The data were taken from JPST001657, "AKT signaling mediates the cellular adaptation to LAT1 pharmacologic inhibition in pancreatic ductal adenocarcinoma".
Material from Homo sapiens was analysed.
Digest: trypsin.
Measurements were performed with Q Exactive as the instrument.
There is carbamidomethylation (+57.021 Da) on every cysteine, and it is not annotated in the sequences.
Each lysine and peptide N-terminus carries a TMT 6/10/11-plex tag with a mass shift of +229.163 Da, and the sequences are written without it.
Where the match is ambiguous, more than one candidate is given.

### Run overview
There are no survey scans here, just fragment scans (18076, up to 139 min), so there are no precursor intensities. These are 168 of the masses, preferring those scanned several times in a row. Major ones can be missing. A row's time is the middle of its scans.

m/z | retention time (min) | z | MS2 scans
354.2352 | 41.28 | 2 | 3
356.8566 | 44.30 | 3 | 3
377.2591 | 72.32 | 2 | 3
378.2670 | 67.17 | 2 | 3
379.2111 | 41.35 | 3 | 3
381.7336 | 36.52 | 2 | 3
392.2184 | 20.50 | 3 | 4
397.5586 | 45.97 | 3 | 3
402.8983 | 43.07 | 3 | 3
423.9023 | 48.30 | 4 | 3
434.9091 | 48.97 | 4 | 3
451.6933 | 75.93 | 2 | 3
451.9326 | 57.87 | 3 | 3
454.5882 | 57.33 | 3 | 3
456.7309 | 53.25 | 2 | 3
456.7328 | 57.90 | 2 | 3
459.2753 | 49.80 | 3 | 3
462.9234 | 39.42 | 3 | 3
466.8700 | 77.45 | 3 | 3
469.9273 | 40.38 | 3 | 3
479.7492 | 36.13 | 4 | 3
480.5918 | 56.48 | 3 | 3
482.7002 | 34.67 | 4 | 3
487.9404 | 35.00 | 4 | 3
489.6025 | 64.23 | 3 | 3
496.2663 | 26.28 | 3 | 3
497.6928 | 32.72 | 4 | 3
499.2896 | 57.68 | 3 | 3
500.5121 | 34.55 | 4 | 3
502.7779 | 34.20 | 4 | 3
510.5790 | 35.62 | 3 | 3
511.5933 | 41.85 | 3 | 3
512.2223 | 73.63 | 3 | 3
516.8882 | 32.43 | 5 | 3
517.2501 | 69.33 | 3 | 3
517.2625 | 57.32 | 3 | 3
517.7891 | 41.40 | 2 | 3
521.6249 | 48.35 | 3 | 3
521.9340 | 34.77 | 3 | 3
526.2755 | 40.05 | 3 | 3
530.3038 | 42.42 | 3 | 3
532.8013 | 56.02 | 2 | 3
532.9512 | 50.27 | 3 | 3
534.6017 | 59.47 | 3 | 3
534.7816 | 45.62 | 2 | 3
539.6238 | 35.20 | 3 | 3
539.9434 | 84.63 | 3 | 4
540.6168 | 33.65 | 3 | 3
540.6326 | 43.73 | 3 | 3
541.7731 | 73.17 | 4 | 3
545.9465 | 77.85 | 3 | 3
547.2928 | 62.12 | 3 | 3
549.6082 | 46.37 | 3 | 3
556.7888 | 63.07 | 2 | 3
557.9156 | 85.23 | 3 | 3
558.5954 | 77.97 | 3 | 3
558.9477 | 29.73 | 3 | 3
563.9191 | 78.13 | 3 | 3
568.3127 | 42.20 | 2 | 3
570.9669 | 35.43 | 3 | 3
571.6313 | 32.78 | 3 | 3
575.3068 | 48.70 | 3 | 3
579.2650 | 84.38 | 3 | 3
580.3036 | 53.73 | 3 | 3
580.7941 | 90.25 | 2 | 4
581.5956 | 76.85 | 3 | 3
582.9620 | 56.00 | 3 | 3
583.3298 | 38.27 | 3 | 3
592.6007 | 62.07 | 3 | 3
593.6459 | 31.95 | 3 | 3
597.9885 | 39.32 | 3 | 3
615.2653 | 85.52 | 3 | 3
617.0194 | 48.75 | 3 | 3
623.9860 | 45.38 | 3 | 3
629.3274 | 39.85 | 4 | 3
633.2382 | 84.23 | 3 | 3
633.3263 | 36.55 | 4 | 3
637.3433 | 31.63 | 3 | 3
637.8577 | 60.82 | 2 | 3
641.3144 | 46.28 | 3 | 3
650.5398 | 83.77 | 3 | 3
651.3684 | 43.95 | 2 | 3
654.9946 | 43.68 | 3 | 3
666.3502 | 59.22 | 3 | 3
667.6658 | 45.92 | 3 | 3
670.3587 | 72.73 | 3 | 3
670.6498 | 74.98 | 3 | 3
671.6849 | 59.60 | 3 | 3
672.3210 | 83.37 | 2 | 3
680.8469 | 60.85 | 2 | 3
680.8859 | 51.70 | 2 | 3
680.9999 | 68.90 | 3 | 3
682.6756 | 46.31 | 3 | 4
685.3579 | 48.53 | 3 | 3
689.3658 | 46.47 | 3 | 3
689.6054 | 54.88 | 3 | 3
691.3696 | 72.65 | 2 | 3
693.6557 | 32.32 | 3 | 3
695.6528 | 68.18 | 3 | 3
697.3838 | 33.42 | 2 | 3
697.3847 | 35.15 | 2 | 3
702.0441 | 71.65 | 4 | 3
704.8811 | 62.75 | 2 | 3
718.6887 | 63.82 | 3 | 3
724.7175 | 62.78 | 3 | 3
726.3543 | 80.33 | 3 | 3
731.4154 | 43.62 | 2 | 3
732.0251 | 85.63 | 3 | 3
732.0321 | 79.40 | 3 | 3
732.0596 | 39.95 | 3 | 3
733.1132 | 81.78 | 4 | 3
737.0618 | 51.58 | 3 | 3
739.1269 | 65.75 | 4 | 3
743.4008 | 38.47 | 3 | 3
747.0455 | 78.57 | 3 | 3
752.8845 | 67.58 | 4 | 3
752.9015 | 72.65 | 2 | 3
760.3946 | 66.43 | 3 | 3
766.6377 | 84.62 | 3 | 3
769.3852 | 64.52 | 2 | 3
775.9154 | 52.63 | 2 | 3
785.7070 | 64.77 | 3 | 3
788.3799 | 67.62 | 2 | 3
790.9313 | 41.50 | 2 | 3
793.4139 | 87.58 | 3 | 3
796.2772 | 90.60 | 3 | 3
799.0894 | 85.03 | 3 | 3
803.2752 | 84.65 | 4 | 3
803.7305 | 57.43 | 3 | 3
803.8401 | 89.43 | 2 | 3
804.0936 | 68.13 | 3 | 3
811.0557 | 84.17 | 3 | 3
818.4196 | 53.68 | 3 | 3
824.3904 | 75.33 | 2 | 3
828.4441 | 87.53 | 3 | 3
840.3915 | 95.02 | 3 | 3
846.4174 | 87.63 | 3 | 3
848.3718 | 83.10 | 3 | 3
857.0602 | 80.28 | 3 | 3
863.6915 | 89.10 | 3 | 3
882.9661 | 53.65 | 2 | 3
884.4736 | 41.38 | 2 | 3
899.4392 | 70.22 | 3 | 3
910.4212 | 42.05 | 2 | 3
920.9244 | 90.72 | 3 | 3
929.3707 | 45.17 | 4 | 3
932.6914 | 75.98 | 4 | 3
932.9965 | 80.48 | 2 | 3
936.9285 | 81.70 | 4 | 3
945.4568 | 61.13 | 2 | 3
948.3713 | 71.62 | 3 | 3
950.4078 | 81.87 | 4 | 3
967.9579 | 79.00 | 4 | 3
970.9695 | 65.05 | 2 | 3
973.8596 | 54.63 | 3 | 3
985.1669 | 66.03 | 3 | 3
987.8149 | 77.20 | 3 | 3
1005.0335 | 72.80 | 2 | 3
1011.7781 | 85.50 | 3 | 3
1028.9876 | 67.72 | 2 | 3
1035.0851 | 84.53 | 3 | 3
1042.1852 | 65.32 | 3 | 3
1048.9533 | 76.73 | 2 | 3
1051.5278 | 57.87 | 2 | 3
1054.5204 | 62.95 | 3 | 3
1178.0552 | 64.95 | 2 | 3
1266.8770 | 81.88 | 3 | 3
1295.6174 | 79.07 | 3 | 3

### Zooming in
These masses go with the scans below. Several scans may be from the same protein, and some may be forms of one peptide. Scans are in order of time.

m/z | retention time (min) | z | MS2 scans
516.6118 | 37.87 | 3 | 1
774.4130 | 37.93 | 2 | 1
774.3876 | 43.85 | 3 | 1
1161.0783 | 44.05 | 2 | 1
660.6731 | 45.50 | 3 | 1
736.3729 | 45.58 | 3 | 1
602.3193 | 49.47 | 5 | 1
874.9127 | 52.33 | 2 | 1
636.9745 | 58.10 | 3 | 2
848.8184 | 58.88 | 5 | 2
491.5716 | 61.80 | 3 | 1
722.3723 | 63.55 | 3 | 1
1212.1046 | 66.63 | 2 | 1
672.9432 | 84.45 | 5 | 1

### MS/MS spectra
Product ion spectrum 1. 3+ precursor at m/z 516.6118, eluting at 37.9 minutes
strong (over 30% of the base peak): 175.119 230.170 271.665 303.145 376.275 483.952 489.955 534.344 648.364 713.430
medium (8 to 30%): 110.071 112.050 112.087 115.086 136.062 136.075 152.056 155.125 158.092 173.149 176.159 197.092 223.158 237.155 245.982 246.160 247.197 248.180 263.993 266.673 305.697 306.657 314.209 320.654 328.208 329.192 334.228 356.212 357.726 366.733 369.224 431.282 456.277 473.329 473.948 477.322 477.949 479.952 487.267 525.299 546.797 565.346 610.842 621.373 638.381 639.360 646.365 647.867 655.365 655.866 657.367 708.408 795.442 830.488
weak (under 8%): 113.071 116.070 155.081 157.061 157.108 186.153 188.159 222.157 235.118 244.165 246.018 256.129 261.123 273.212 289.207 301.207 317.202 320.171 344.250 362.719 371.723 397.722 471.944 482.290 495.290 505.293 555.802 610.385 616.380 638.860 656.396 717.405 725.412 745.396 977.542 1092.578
Putative peptide: SRS[Phospho]LSSSGTK [0.99]
From: Eukaryotic translation initiation factor 2-alpha kinase 3 (EIF2AK3, Q9NZJ5)
Peak assignments:
112.087  imm. R-NH3
230.170  whole tag
237.155  b(2)++
271.665  b(3)-H3PO4++
289.207  a(1)
317.202  b(1)
320.654  b(3)++
328.208  b(4)-H3PO4++
371.723  b(5)-H3PO4++
376.275  y(1)
456.277  b(2)-NH3
477.322  y(2)
483.952  precursor-H3PO4+++
487.267  b(8)-H3PO4++
534.344  y(3)
621.373  y(4)
708.408  y(5)
795.442  y(6)
977.542  y(8)-H3PO4

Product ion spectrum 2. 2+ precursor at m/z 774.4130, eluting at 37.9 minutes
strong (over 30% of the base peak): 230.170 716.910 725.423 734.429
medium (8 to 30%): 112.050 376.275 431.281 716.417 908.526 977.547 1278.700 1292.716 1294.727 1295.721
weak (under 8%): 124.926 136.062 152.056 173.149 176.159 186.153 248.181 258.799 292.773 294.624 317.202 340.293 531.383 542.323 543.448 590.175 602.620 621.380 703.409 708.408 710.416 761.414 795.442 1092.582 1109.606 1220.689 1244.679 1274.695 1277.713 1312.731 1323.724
The same neutral mass as scan 1, at another charge and at about the same time. Shared peaks include scan 1's b(1), y(1), y(4), y(5) and y(6).
Putative peptide: SRS[Phospho]LSSSGTK [0.95]
From: Eukaryotic translation initiation factor 2-alpha kinase 3 (EIF2AK3, Q9NZJ5)
Peak assignments:
230.170  whole tag
317.202  b(1)
376.275  y(1)
542.323  b(3)-H3PO4
621.380  y(4)
708.408  y(5)
725.423  precursor-H3PO4++
795.442  y(6)
908.526  y(7)
977.547  y(8)-H3PO4

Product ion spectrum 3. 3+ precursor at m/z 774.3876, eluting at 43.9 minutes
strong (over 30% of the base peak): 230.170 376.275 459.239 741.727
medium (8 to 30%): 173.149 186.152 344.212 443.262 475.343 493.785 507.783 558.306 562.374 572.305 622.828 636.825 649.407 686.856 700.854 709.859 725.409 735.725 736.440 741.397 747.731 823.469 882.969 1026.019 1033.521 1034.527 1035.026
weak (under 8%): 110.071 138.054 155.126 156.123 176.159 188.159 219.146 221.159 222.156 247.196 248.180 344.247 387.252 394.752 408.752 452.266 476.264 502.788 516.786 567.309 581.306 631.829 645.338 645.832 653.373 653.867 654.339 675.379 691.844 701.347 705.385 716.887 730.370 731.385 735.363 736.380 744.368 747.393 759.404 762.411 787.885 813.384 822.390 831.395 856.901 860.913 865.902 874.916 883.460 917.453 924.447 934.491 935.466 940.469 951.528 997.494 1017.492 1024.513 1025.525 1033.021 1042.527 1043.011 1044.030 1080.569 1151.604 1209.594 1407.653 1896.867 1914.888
Putative peptide: NDKS[Phospho]EEEQSSSSVK [0.99]
From: Heterogeneous nuclear ribonucleoproteins C1/C2 (HNRNPC, P07910)
Peak assignments:
230.170  whole tag
344.212  b(1)
376.275  y(1)
408.752  b(3)++
443.262  b(4)-H3PO4++
459.239  b(2)
475.343  y(2)
476.264  y(7)++
507.783  b(5)-H3PO4++
562.374  y(3)
572.305  b(6)-H3PO4++
636.825  b(7)-H3PO4++
649.407  y(4)
700.854  b(8)-H3PO4++
736.440  y(5)
741.727  precursor-H3PO4+++
744.368  b(9)-H3PO4++
787.885  b(10)-H3PO4++
823.469  y(6)
831.395  b(11)-H3PO4++
874.916  b(12)-H3PO4++
882.969  y(12)-H3PO4++
924.447  b(13)-H3PO4++
951.528  y(7)
1080.569  y(8)

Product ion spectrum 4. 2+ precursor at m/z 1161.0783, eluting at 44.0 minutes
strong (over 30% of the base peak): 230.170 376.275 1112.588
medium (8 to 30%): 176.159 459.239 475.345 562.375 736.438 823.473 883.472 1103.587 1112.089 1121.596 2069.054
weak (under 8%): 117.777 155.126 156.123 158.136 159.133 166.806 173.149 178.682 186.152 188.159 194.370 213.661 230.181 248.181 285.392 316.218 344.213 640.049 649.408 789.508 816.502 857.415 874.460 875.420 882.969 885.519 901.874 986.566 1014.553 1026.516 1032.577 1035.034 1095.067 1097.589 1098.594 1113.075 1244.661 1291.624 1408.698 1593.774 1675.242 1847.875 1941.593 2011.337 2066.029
Same neutral mass as scan 3, in a different charge state and at about the same time. The peaks in common include that scan's b(1), b(2), y(1), y(2), y(3), y(4), y(5) and y(6).
Putative peptide: NDKS[Phospho]EEEQSSSSVK [0.95]
From: Heterogeneous nuclear ribonucleoproteins C1/C2 (HNRNPC, P07910)
Peak assignments:
230.170  whole tag
316.218  a(1)
344.213  b(1)
376.275  y(1)
459.239  b(2)
475.345  y(2)
562.375  y(3)
649.408  y(4)
736.438  y(5)
816.502  b(3)
823.473  y(6)
882.969  y(12)-H3PO4++
885.519  b(4)-H3PO4
1014.553  b(5)-H3PO4
1112.089  precursor-H3PO4++

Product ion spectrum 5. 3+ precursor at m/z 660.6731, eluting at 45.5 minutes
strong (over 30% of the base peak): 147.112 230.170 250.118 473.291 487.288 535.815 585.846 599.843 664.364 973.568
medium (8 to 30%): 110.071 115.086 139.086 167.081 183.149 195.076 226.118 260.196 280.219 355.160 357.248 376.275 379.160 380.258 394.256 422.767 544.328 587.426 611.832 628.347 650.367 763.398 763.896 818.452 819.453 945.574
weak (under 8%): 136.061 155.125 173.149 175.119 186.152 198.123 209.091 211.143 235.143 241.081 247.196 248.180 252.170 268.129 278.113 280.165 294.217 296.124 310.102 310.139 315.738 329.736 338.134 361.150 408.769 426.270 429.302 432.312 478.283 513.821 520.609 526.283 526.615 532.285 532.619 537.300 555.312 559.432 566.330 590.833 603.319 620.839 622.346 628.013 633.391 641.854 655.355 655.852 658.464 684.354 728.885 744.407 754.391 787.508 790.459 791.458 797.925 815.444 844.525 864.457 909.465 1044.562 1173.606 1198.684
Putative peptide: no reliable match

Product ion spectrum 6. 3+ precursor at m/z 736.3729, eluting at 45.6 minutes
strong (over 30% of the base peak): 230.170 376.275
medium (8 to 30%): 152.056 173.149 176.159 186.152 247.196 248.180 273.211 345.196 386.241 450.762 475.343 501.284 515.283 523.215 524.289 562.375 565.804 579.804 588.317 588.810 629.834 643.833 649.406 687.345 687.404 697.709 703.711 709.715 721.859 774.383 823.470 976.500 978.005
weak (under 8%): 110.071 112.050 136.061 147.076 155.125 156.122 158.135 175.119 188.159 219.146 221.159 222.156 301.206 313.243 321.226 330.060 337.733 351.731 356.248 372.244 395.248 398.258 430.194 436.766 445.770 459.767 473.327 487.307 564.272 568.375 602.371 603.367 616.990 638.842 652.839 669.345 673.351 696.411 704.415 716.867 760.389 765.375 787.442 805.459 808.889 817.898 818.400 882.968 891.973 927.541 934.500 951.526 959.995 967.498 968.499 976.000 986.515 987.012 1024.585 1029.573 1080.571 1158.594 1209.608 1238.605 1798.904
Against scan 3, the neutral mass is about 114.04 Da lighter. Shared peaks include that scan's y(1), y(2), y(3), y(4), y(6), y(7) and y(8). Shifted by that mass, divided by the ion's charge: scan 3's b(2) to 345.196 (b(1) here), b(3)++ to 351.731 (b(2)++ here).
Putative peptide: DKS[Phospho]EEEQSSSSVK [0.99]
From: Heterogeneous nuclear ribonucleoproteins C1/C2 (HNRNPC, P07910)
Peak assignments:
230.170  whole tag
345.196  b(1)
351.731  b(2)++
376.275  y(1)
386.241  b(3)-H3PO4++
450.762  b(4)-H3PO4++
475.343  y(2)
515.283  b(5)-H3PO4++
562.375  y(3)
564.272  b(5)++
579.804  b(6)-H3PO4++
643.833  b(7)-H3PO4++
649.406  y(4)
687.345  b(8)-H3PO4++
703.711  precursor-H3PO4+++
774.383  b(10)-H3PO4++
805.459  y(6)-H2O
817.898  b(11)-H3PO4++
818.400  b(11)-H3PO4++ 13C
823.470  y(6)
882.968  y(12)-H3PO4++
934.500  y(7)-NH3
951.526  y(7)
1080.571  y(8)
1158.594  b(6)-H3PO4
1209.608  y(9)

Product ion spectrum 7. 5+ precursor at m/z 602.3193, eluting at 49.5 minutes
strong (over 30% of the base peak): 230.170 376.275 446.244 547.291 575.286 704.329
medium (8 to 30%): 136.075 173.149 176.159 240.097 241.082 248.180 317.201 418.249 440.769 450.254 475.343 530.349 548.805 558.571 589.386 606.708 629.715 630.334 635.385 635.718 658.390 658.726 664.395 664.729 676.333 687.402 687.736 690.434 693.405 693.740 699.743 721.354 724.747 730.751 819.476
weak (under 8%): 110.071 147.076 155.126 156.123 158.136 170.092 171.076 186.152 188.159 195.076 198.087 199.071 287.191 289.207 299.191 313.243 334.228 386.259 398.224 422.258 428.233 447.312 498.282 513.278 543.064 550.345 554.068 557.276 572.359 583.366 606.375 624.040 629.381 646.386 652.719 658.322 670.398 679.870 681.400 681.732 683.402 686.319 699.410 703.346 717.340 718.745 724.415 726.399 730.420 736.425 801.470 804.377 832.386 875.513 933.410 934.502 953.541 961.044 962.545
Putative peptide: SEEEQS[Phospho]SSSVKKDETNVK [0.30]; else SEEEQSS[Phospho]SSVKKDETNVK [0.30]; else SEEEQSSS[Phospho]SVKKDETNVK [0.20]; else SEEEQSSSS[Phospho]VKKDETNVK [0.20]
From: Heterogeneous nuclear ribonucleoproteins C1/C2 (HNRNPC, P07910)
Peak assignments for the first candidate:
230.170  whole tag
289.207  a(1)
317.201  b(1)
376.275  y(1)
418.249  a(2)
428.233  b(2)-H2O
446.244  b(2)
475.343  y(2)
547.291  a(3)
550.345  y(8)+++
557.276  b(3)-H2O
572.359  y(3)-NH3
575.286  b(3)
583.366  y(9)+++
589.386  y(3)
646.386  y(7)++
670.398  y(12)+++
676.333  a(4)
686.319  b(4)-H2O
690.434  y(4)
704.329  b(4)
801.470  y(5)-H2O
819.476  y(5)
832.386  b(5)
934.502  y(6)

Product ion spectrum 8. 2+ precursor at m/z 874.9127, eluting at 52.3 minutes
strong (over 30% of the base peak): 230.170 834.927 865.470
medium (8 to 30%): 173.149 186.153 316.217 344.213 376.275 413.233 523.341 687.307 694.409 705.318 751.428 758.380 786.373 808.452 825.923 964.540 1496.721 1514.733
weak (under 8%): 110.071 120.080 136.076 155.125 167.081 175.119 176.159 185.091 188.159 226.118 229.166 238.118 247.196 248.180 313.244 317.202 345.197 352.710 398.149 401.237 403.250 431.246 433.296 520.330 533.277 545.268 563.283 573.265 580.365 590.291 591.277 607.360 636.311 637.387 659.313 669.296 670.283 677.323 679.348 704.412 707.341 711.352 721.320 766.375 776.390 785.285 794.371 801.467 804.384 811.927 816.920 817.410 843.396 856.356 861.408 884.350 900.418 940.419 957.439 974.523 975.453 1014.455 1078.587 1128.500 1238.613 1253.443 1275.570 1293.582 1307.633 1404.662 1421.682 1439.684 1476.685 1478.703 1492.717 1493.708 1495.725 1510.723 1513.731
Putative peptide: NS[Phospho]CNVGGGGGGFK [0.99]
From: 7SK snRNA methylphosphate capping enzyme (MEPCE, Q7L2J0)
Peak assignments:
120.080  imm. F
230.170  whole tag
316.217  a(1)
344.213  b(1)
376.275  y(1)
413.233  b(2)-H3PO4
523.341  y(2)
573.265  b(3)-H3PO4
580.365  y(3)
637.387  y(4)
687.307  b(4)-H3PO4
694.409  y(5)
751.428  y(6)
785.285  b(4)
786.373  b(5)-H3PO4
808.452  y(7)
825.923  precursor-H3PO4++
843.396  b(6)-H3PO4
856.356  a(5)
865.470  y(8)
884.350  b(5)
900.418  b(7)-H3PO4
957.439  b(8)-H3PO4
964.540  y(9)
1014.455  b(9)-H3PO4
1078.587  y(10)
1128.500  b(11)-H3PO4
1238.613  y(11)
1275.570  b(12)-H3PO4
1307.633  y(12)-H3PO4

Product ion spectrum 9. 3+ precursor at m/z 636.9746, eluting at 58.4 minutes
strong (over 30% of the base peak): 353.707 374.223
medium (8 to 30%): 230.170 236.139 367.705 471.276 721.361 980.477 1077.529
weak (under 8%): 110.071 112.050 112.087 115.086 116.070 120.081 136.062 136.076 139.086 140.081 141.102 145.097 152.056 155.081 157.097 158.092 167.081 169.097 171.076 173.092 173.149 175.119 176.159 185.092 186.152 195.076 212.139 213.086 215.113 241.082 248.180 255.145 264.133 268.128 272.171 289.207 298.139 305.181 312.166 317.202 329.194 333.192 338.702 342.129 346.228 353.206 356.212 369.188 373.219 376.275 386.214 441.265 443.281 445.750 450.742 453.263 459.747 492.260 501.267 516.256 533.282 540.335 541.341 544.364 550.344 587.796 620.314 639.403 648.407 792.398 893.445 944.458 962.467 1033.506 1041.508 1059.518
Putative peptide: SGPPS[Phospho]PPSTATSFGGPR [0.99]
From: Helicase SRCAP (SRCAP, Q6ZRS2)
Peak assignments:
112.087  imm. R-NH3
120.081  imm. F
145.097  internal TA-CO
155.081  internal GP
157.097  internal PS-CO
158.092  y(1)-NH3
167.081  internal PS-H2O
173.092  internal TA
175.119  y(1)
185.092  internal PS
230.170  whole tag
255.145  y(2)-NH3
272.171  y(2)
289.207  a(1)
312.166  y(3)-NH3
317.202  b(1)
329.194  y(3)
346.228  a(2)
356.212  b(2)-H2O
369.188  y(4)-NH3
374.223  b(2)
386.214  y(4)
443.281  a(3)
453.263  b(3)-H2O
471.276  b(3)
516.256  y(5)-NH3
533.282  y(5)
587.796  y(12)++
620.314  y(6)
721.361  y(7)
792.398  y(8)
893.445  y(9)
962.467  y(10)-H2O
980.477  y(10)
1059.518  y(11)-H2O
1077.529  y(11)

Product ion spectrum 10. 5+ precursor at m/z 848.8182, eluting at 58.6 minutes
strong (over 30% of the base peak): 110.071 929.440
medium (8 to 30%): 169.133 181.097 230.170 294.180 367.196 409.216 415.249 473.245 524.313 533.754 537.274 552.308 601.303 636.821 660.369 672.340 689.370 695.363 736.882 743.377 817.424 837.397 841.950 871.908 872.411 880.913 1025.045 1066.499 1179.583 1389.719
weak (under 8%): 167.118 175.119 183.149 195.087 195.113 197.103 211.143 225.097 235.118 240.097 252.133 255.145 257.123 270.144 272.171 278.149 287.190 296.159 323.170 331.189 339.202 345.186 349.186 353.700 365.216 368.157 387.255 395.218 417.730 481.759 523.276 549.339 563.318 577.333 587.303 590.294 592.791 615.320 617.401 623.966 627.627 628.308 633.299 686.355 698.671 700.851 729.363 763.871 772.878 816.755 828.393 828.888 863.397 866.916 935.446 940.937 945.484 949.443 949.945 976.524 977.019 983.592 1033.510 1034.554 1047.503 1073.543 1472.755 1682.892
Putative peptide: GQHHQQQQAAGGSESHPVPPTAPLT[Phospho]PLLHGEGASQQPR [0.99]
From: 7SK snRNA methylphosphate capping enzyme (MEPCE, Q7L2J0)
Peak assignments:
110.071  imm. H
167.118  internal PP-CO
175.119  y(1)
183.149  internal PL-CO
195.087  internal HG
195.113  internal PP
197.103  internal SH-CO
211.143  internal PL
225.097  internal SH
230.170  whole tag
235.118  internal HP
252.133  internal PTA-H2O
255.145  y(2)-NH3
257.123  internal QQ
270.144  internal PTA
272.171  y(2)
278.149  internal PPT-H2O
287.190  b(1)
294.180  internal PVP
296.159  internal PPT
345.186  b(4)++
367.196  internal PPTA
387.255  a(2)
409.216  b(5)++
415.249  b(2)
473.245  b(6)++
524.313  a(3)
533.754  y(10)++
537.274  b(7)++
552.308  b(3)
563.318  internal PVPPTA
577.333  internal PPTAPL
590.294  y(11)++
592.791  b(8)-NH3++
601.303  b(8)++
615.320  y(5)
628.308  b(9)-NH3++
633.299  b(16)+++
636.821  b(9)++
672.340  b(10)++
686.355  y(6)
689.370  b(4)
695.363  y(13)++
698.671  b(18)+++
700.851  b(11)++
729.363  b(12)++
736.882  y(14)-H3PO4++
743.377  y(7)
763.871  b(13)-H2O++
772.878  b(13)++
817.424  b(5)
828.393  b(14)-H2O++
828.888  b(14)-NH3++
837.397  b(14)++
841.950  y(16)-H3PO4++
871.908  b(15)-H2O++
872.411  y(8)
880.913  b(15)++
929.440  y(9)
940.937  b(16)-NH3++
945.484  b(6)
949.443  b(16)++
949.945  b(16)++ 13C
976.524  y(19)-H3PO4++
977.019  y(19)-H3PO4++ 13C
1025.045  y(20)-H3PO4++
1047.503  b(18)++
1066.499  y(10)
1073.543  b(7)
1179.583  y(11)
1389.719  y(13)
1472.755  y(14)-H3PO4
1682.892  y(16)-H3PO4

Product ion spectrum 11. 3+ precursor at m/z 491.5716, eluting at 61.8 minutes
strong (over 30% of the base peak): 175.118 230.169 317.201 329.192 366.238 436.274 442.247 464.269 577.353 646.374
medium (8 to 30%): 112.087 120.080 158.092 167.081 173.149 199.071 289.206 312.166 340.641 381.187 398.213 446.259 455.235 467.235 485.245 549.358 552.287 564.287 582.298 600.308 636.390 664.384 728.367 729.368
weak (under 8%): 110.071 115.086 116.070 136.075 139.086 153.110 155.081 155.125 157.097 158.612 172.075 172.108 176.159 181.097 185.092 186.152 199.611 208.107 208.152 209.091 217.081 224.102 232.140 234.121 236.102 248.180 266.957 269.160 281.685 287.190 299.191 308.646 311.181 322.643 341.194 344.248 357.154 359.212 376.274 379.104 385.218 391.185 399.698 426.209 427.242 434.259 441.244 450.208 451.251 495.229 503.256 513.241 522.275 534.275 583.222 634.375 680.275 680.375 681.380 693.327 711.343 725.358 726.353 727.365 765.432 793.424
Putative peptide: SFLSEPSS[Phospho]PGR [0.98]
From: Protein virilizer homolog (VIRMA, Q69YN4)
Peak assignments:
112.087  imm. R-NH3
120.080  imm. F
155.081  internal PG
157.097  internal PS-CO
158.092  y(1)-NH3
167.081  internal PS-H2O
175.118  y(1)
185.092  internal PS
199.071  internal SE-H2O
199.611  y(4)-H3PO4++
217.081  internal SE
230.169  whole tag
232.140  y(2)
289.206  a(1)
311.181  y(3)-H2O
312.166  y(3)-NH3
317.201  b(1)
329.192  y(3)
340.641  y(6)++
398.213  y(4)-H3PO4
436.274  a(2)
446.259  b(2)-H2O
464.269  b(2)
485.245  y(5)-H3PO4
549.358  a(3)
577.353  b(3)
582.298  y(6)-H3PO4
583.222  y(5)
636.390  a(4)
646.374  b(4)-H2O
664.384  b(4)
680.275  y(6)
711.343  y(7)-H3PO4
765.432  a(5)
793.424  b(5)

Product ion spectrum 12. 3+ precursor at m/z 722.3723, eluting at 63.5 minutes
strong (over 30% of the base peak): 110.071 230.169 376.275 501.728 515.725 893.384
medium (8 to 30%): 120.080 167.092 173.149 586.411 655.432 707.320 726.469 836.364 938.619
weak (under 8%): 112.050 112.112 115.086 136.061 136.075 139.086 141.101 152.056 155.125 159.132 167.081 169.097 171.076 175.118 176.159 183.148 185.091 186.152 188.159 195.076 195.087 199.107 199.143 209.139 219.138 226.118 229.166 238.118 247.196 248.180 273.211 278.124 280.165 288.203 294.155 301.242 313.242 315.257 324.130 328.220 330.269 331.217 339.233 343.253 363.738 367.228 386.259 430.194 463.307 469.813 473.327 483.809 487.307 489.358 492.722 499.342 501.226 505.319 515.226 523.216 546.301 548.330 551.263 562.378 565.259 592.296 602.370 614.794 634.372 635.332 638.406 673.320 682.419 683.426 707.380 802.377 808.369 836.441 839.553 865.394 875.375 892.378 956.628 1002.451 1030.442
Putative peptide: TCTDEGHVVLAS[Phospho]PLK [0.99]
From: 7SK snRNA methylphosphate capping enzyme (MEPCE, Q7L2J0)
Peak assignments:
110.071  imm. H
167.092  internal GH-CO
195.087  internal GH
199.143  internal VV
230.169  whole tag
294.155  internal GHV
324.130  internal EGH
328.220  y(4)-H3PO4++
331.217  b(1)
363.738  y(5)-H3PO4++
376.275  y(1)
469.813  y(7)-H3PO4++
489.358  y(2)
515.725  b(7)++
565.259  b(8)++
586.411  y(3)
592.296  b(3)
614.794  b(9)++
655.432  y(4)-H3PO4
707.320  b(4)
726.469  y(5)-H3PO4
808.369  a(5)
836.364  b(5)
839.553  y(6)-H3PO4
865.394  a(6)
875.375  b(6)-H2O
893.384  b(6)
938.619  y(7)-H3PO4
1002.451  a(7)
1030.442  b(7)

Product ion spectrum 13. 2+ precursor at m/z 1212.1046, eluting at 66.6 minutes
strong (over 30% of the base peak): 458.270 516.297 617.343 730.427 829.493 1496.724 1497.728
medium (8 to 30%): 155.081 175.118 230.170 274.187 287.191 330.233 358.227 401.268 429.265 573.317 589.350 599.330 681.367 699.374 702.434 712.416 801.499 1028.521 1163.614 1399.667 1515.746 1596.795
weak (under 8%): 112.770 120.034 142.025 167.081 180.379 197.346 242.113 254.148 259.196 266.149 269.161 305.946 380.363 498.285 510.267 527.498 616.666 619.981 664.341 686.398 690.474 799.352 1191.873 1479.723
Putative peptide: GAASTLVPGVS[Phospho]ETSASPGSPSVR [0.40]; else GAASTLVPGVSETSAS[Phospho]PGSPSVR [0.35]; else GAASTLVPGVSETSASPGS[Phospho]PSVR [0.10]; else GAASTLVPGVSET[Phospho]SASPGSPSVR [0.10]
From: Helicase SRCAP (SRCAP, Q6ZRS2)
Peak assignments for the first candidate:
155.081  internal PG
175.118  y(1)
230.170  whole tag
242.113  internal SPG
254.148  internal VPG
259.196  a(1)
274.187  y(2)
287.191  b(1)
330.233  a(2)
358.227  b(2)
401.268  a(3)
429.265  b(3)
458.270  y(4)
498.285  b(4)-H2O
516.297  b(4)
589.350  a(5)
599.330  b(5)-H2O
617.343  b(5)
681.367  y(7)-H2O
699.374  y(7)
702.434  a(6)
712.416  b(6)-H2O
730.427  b(6)
801.499  a(7)
829.493  b(7)
1399.667  y(15)-H3PO4
1479.723  b(13)
1496.724  y(16)-H3PO4
1497.728  y(16)-H3PO4 13C

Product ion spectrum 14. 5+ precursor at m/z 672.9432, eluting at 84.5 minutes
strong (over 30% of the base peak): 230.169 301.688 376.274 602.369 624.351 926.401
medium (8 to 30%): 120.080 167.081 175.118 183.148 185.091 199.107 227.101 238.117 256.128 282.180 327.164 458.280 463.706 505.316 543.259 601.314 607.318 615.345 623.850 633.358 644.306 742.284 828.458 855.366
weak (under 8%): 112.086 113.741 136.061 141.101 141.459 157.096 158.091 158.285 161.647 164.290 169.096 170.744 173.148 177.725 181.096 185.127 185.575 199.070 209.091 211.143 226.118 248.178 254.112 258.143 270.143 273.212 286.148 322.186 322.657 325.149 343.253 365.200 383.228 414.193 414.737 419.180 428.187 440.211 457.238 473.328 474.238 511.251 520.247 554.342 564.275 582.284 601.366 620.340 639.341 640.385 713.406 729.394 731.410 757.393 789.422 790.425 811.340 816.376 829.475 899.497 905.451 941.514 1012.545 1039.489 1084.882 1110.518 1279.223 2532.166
Putative peptide: EDS[Phospho]TLALAVGSESPLATPASPSAAPEPEK [0.80]; else EDST[Phospho]LALAVGSESPLATPASPSAAPEPEK [0.10]
From: Uncharacterized protein KIAA1671 (KIAA1671, Q9BY89)
Peak assignments for the first candidate:
230.169  whole tag
238.117  internal PAS-H2O
256.128  internal PAS
270.143  internal ATP
282.180  internal PLA
301.688  y(3)++
327.164  internal PSAA
376.274  y(1)
383.228  internal PLAT
414.737  y(5)++
440.211  internal PASPS
474.238  b(2)
505.316  y(2)
511.251  internal PASPSA
543.259  b(3)-H3PO4
602.369  y(3)
644.306  b(4)-H3PO4
713.406  y(4)-H2O
731.410  y(4)
742.284  b(4)
757.393  b(5)-H3PO4
828.458  y(5)
855.366  b(5)
899.497  y(6)
926.401  b(6)
941.514  b(7)-H3PO4
1012.545  b(8)-H3PO4
1039.489  b(7)
1110.518  b(8)

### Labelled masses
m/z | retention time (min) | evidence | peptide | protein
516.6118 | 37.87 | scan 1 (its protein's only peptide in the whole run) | SRS[Phospho]LSSSGTK | EIF2AK3 (rests on one peptide)
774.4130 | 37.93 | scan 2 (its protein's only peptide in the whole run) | SRS[Phospho]LSSSGTK | EIF2AK3 (rests on one peptide)
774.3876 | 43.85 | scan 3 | NDKS[Phospho]EEEQSSSSVK | HNRNPC
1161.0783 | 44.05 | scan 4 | NDKS[Phospho]EEEQSSSSVK | HNRNPC
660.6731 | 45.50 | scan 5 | no label | -
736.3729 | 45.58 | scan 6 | DKS[Phospho]EEEQSSSSVK | HNRNPC
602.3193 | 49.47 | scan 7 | SEEEQS[Phospho]SSSVKKDETNVK (site uncertain) | HNRNPC
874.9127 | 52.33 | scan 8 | NS[Phospho]CNVGGGGGGFK | MEPCE
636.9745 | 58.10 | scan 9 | SGPPS[Phospho]PPSTATSFGGPR | SRCAP
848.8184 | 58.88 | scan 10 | GQHHQQQQAAGGSESHPVPPTAPLT[Phospho]PLLHGEGASQQPR | MEPCE
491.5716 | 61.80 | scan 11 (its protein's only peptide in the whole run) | SFLSEPSS[Phospho]PGR | VIRMA (rests on one peptide)
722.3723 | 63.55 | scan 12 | TCTDEGHVVLAS[Phospho]PLK | MEPCE
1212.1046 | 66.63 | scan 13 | GAASTLVPGVS[Phospho]ETSASPGSPSVR (site uncertain) | SRCAP
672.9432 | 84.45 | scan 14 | EDS[Phospho]TLALAVGSESPLATPASPSAAPEPEK (site uncertain) | KIAA1671

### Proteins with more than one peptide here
- Scans 3, 4, 6 and 7: 3 peptides of Heterogeneous nuclear ribonucleoproteins C1/C2 (HNRNPC, P07910). These scans cover residues 230-250 of its 306 residues.
- Scans 8, 10 and 12: 3 peptides of 7SK snRNA methylphosphate capping enzyme (MEPCE, Q7L2J0). These scans cover residues 151-163, 243-257 and 267-304 of its 689 residues.
- Scans 9 and 13: 2 peptides of Helicase SRCAP (SRCAP, Q6ZRS2). These scans cover residues 1855-1871 and 2772-2794 of its 3230 residues.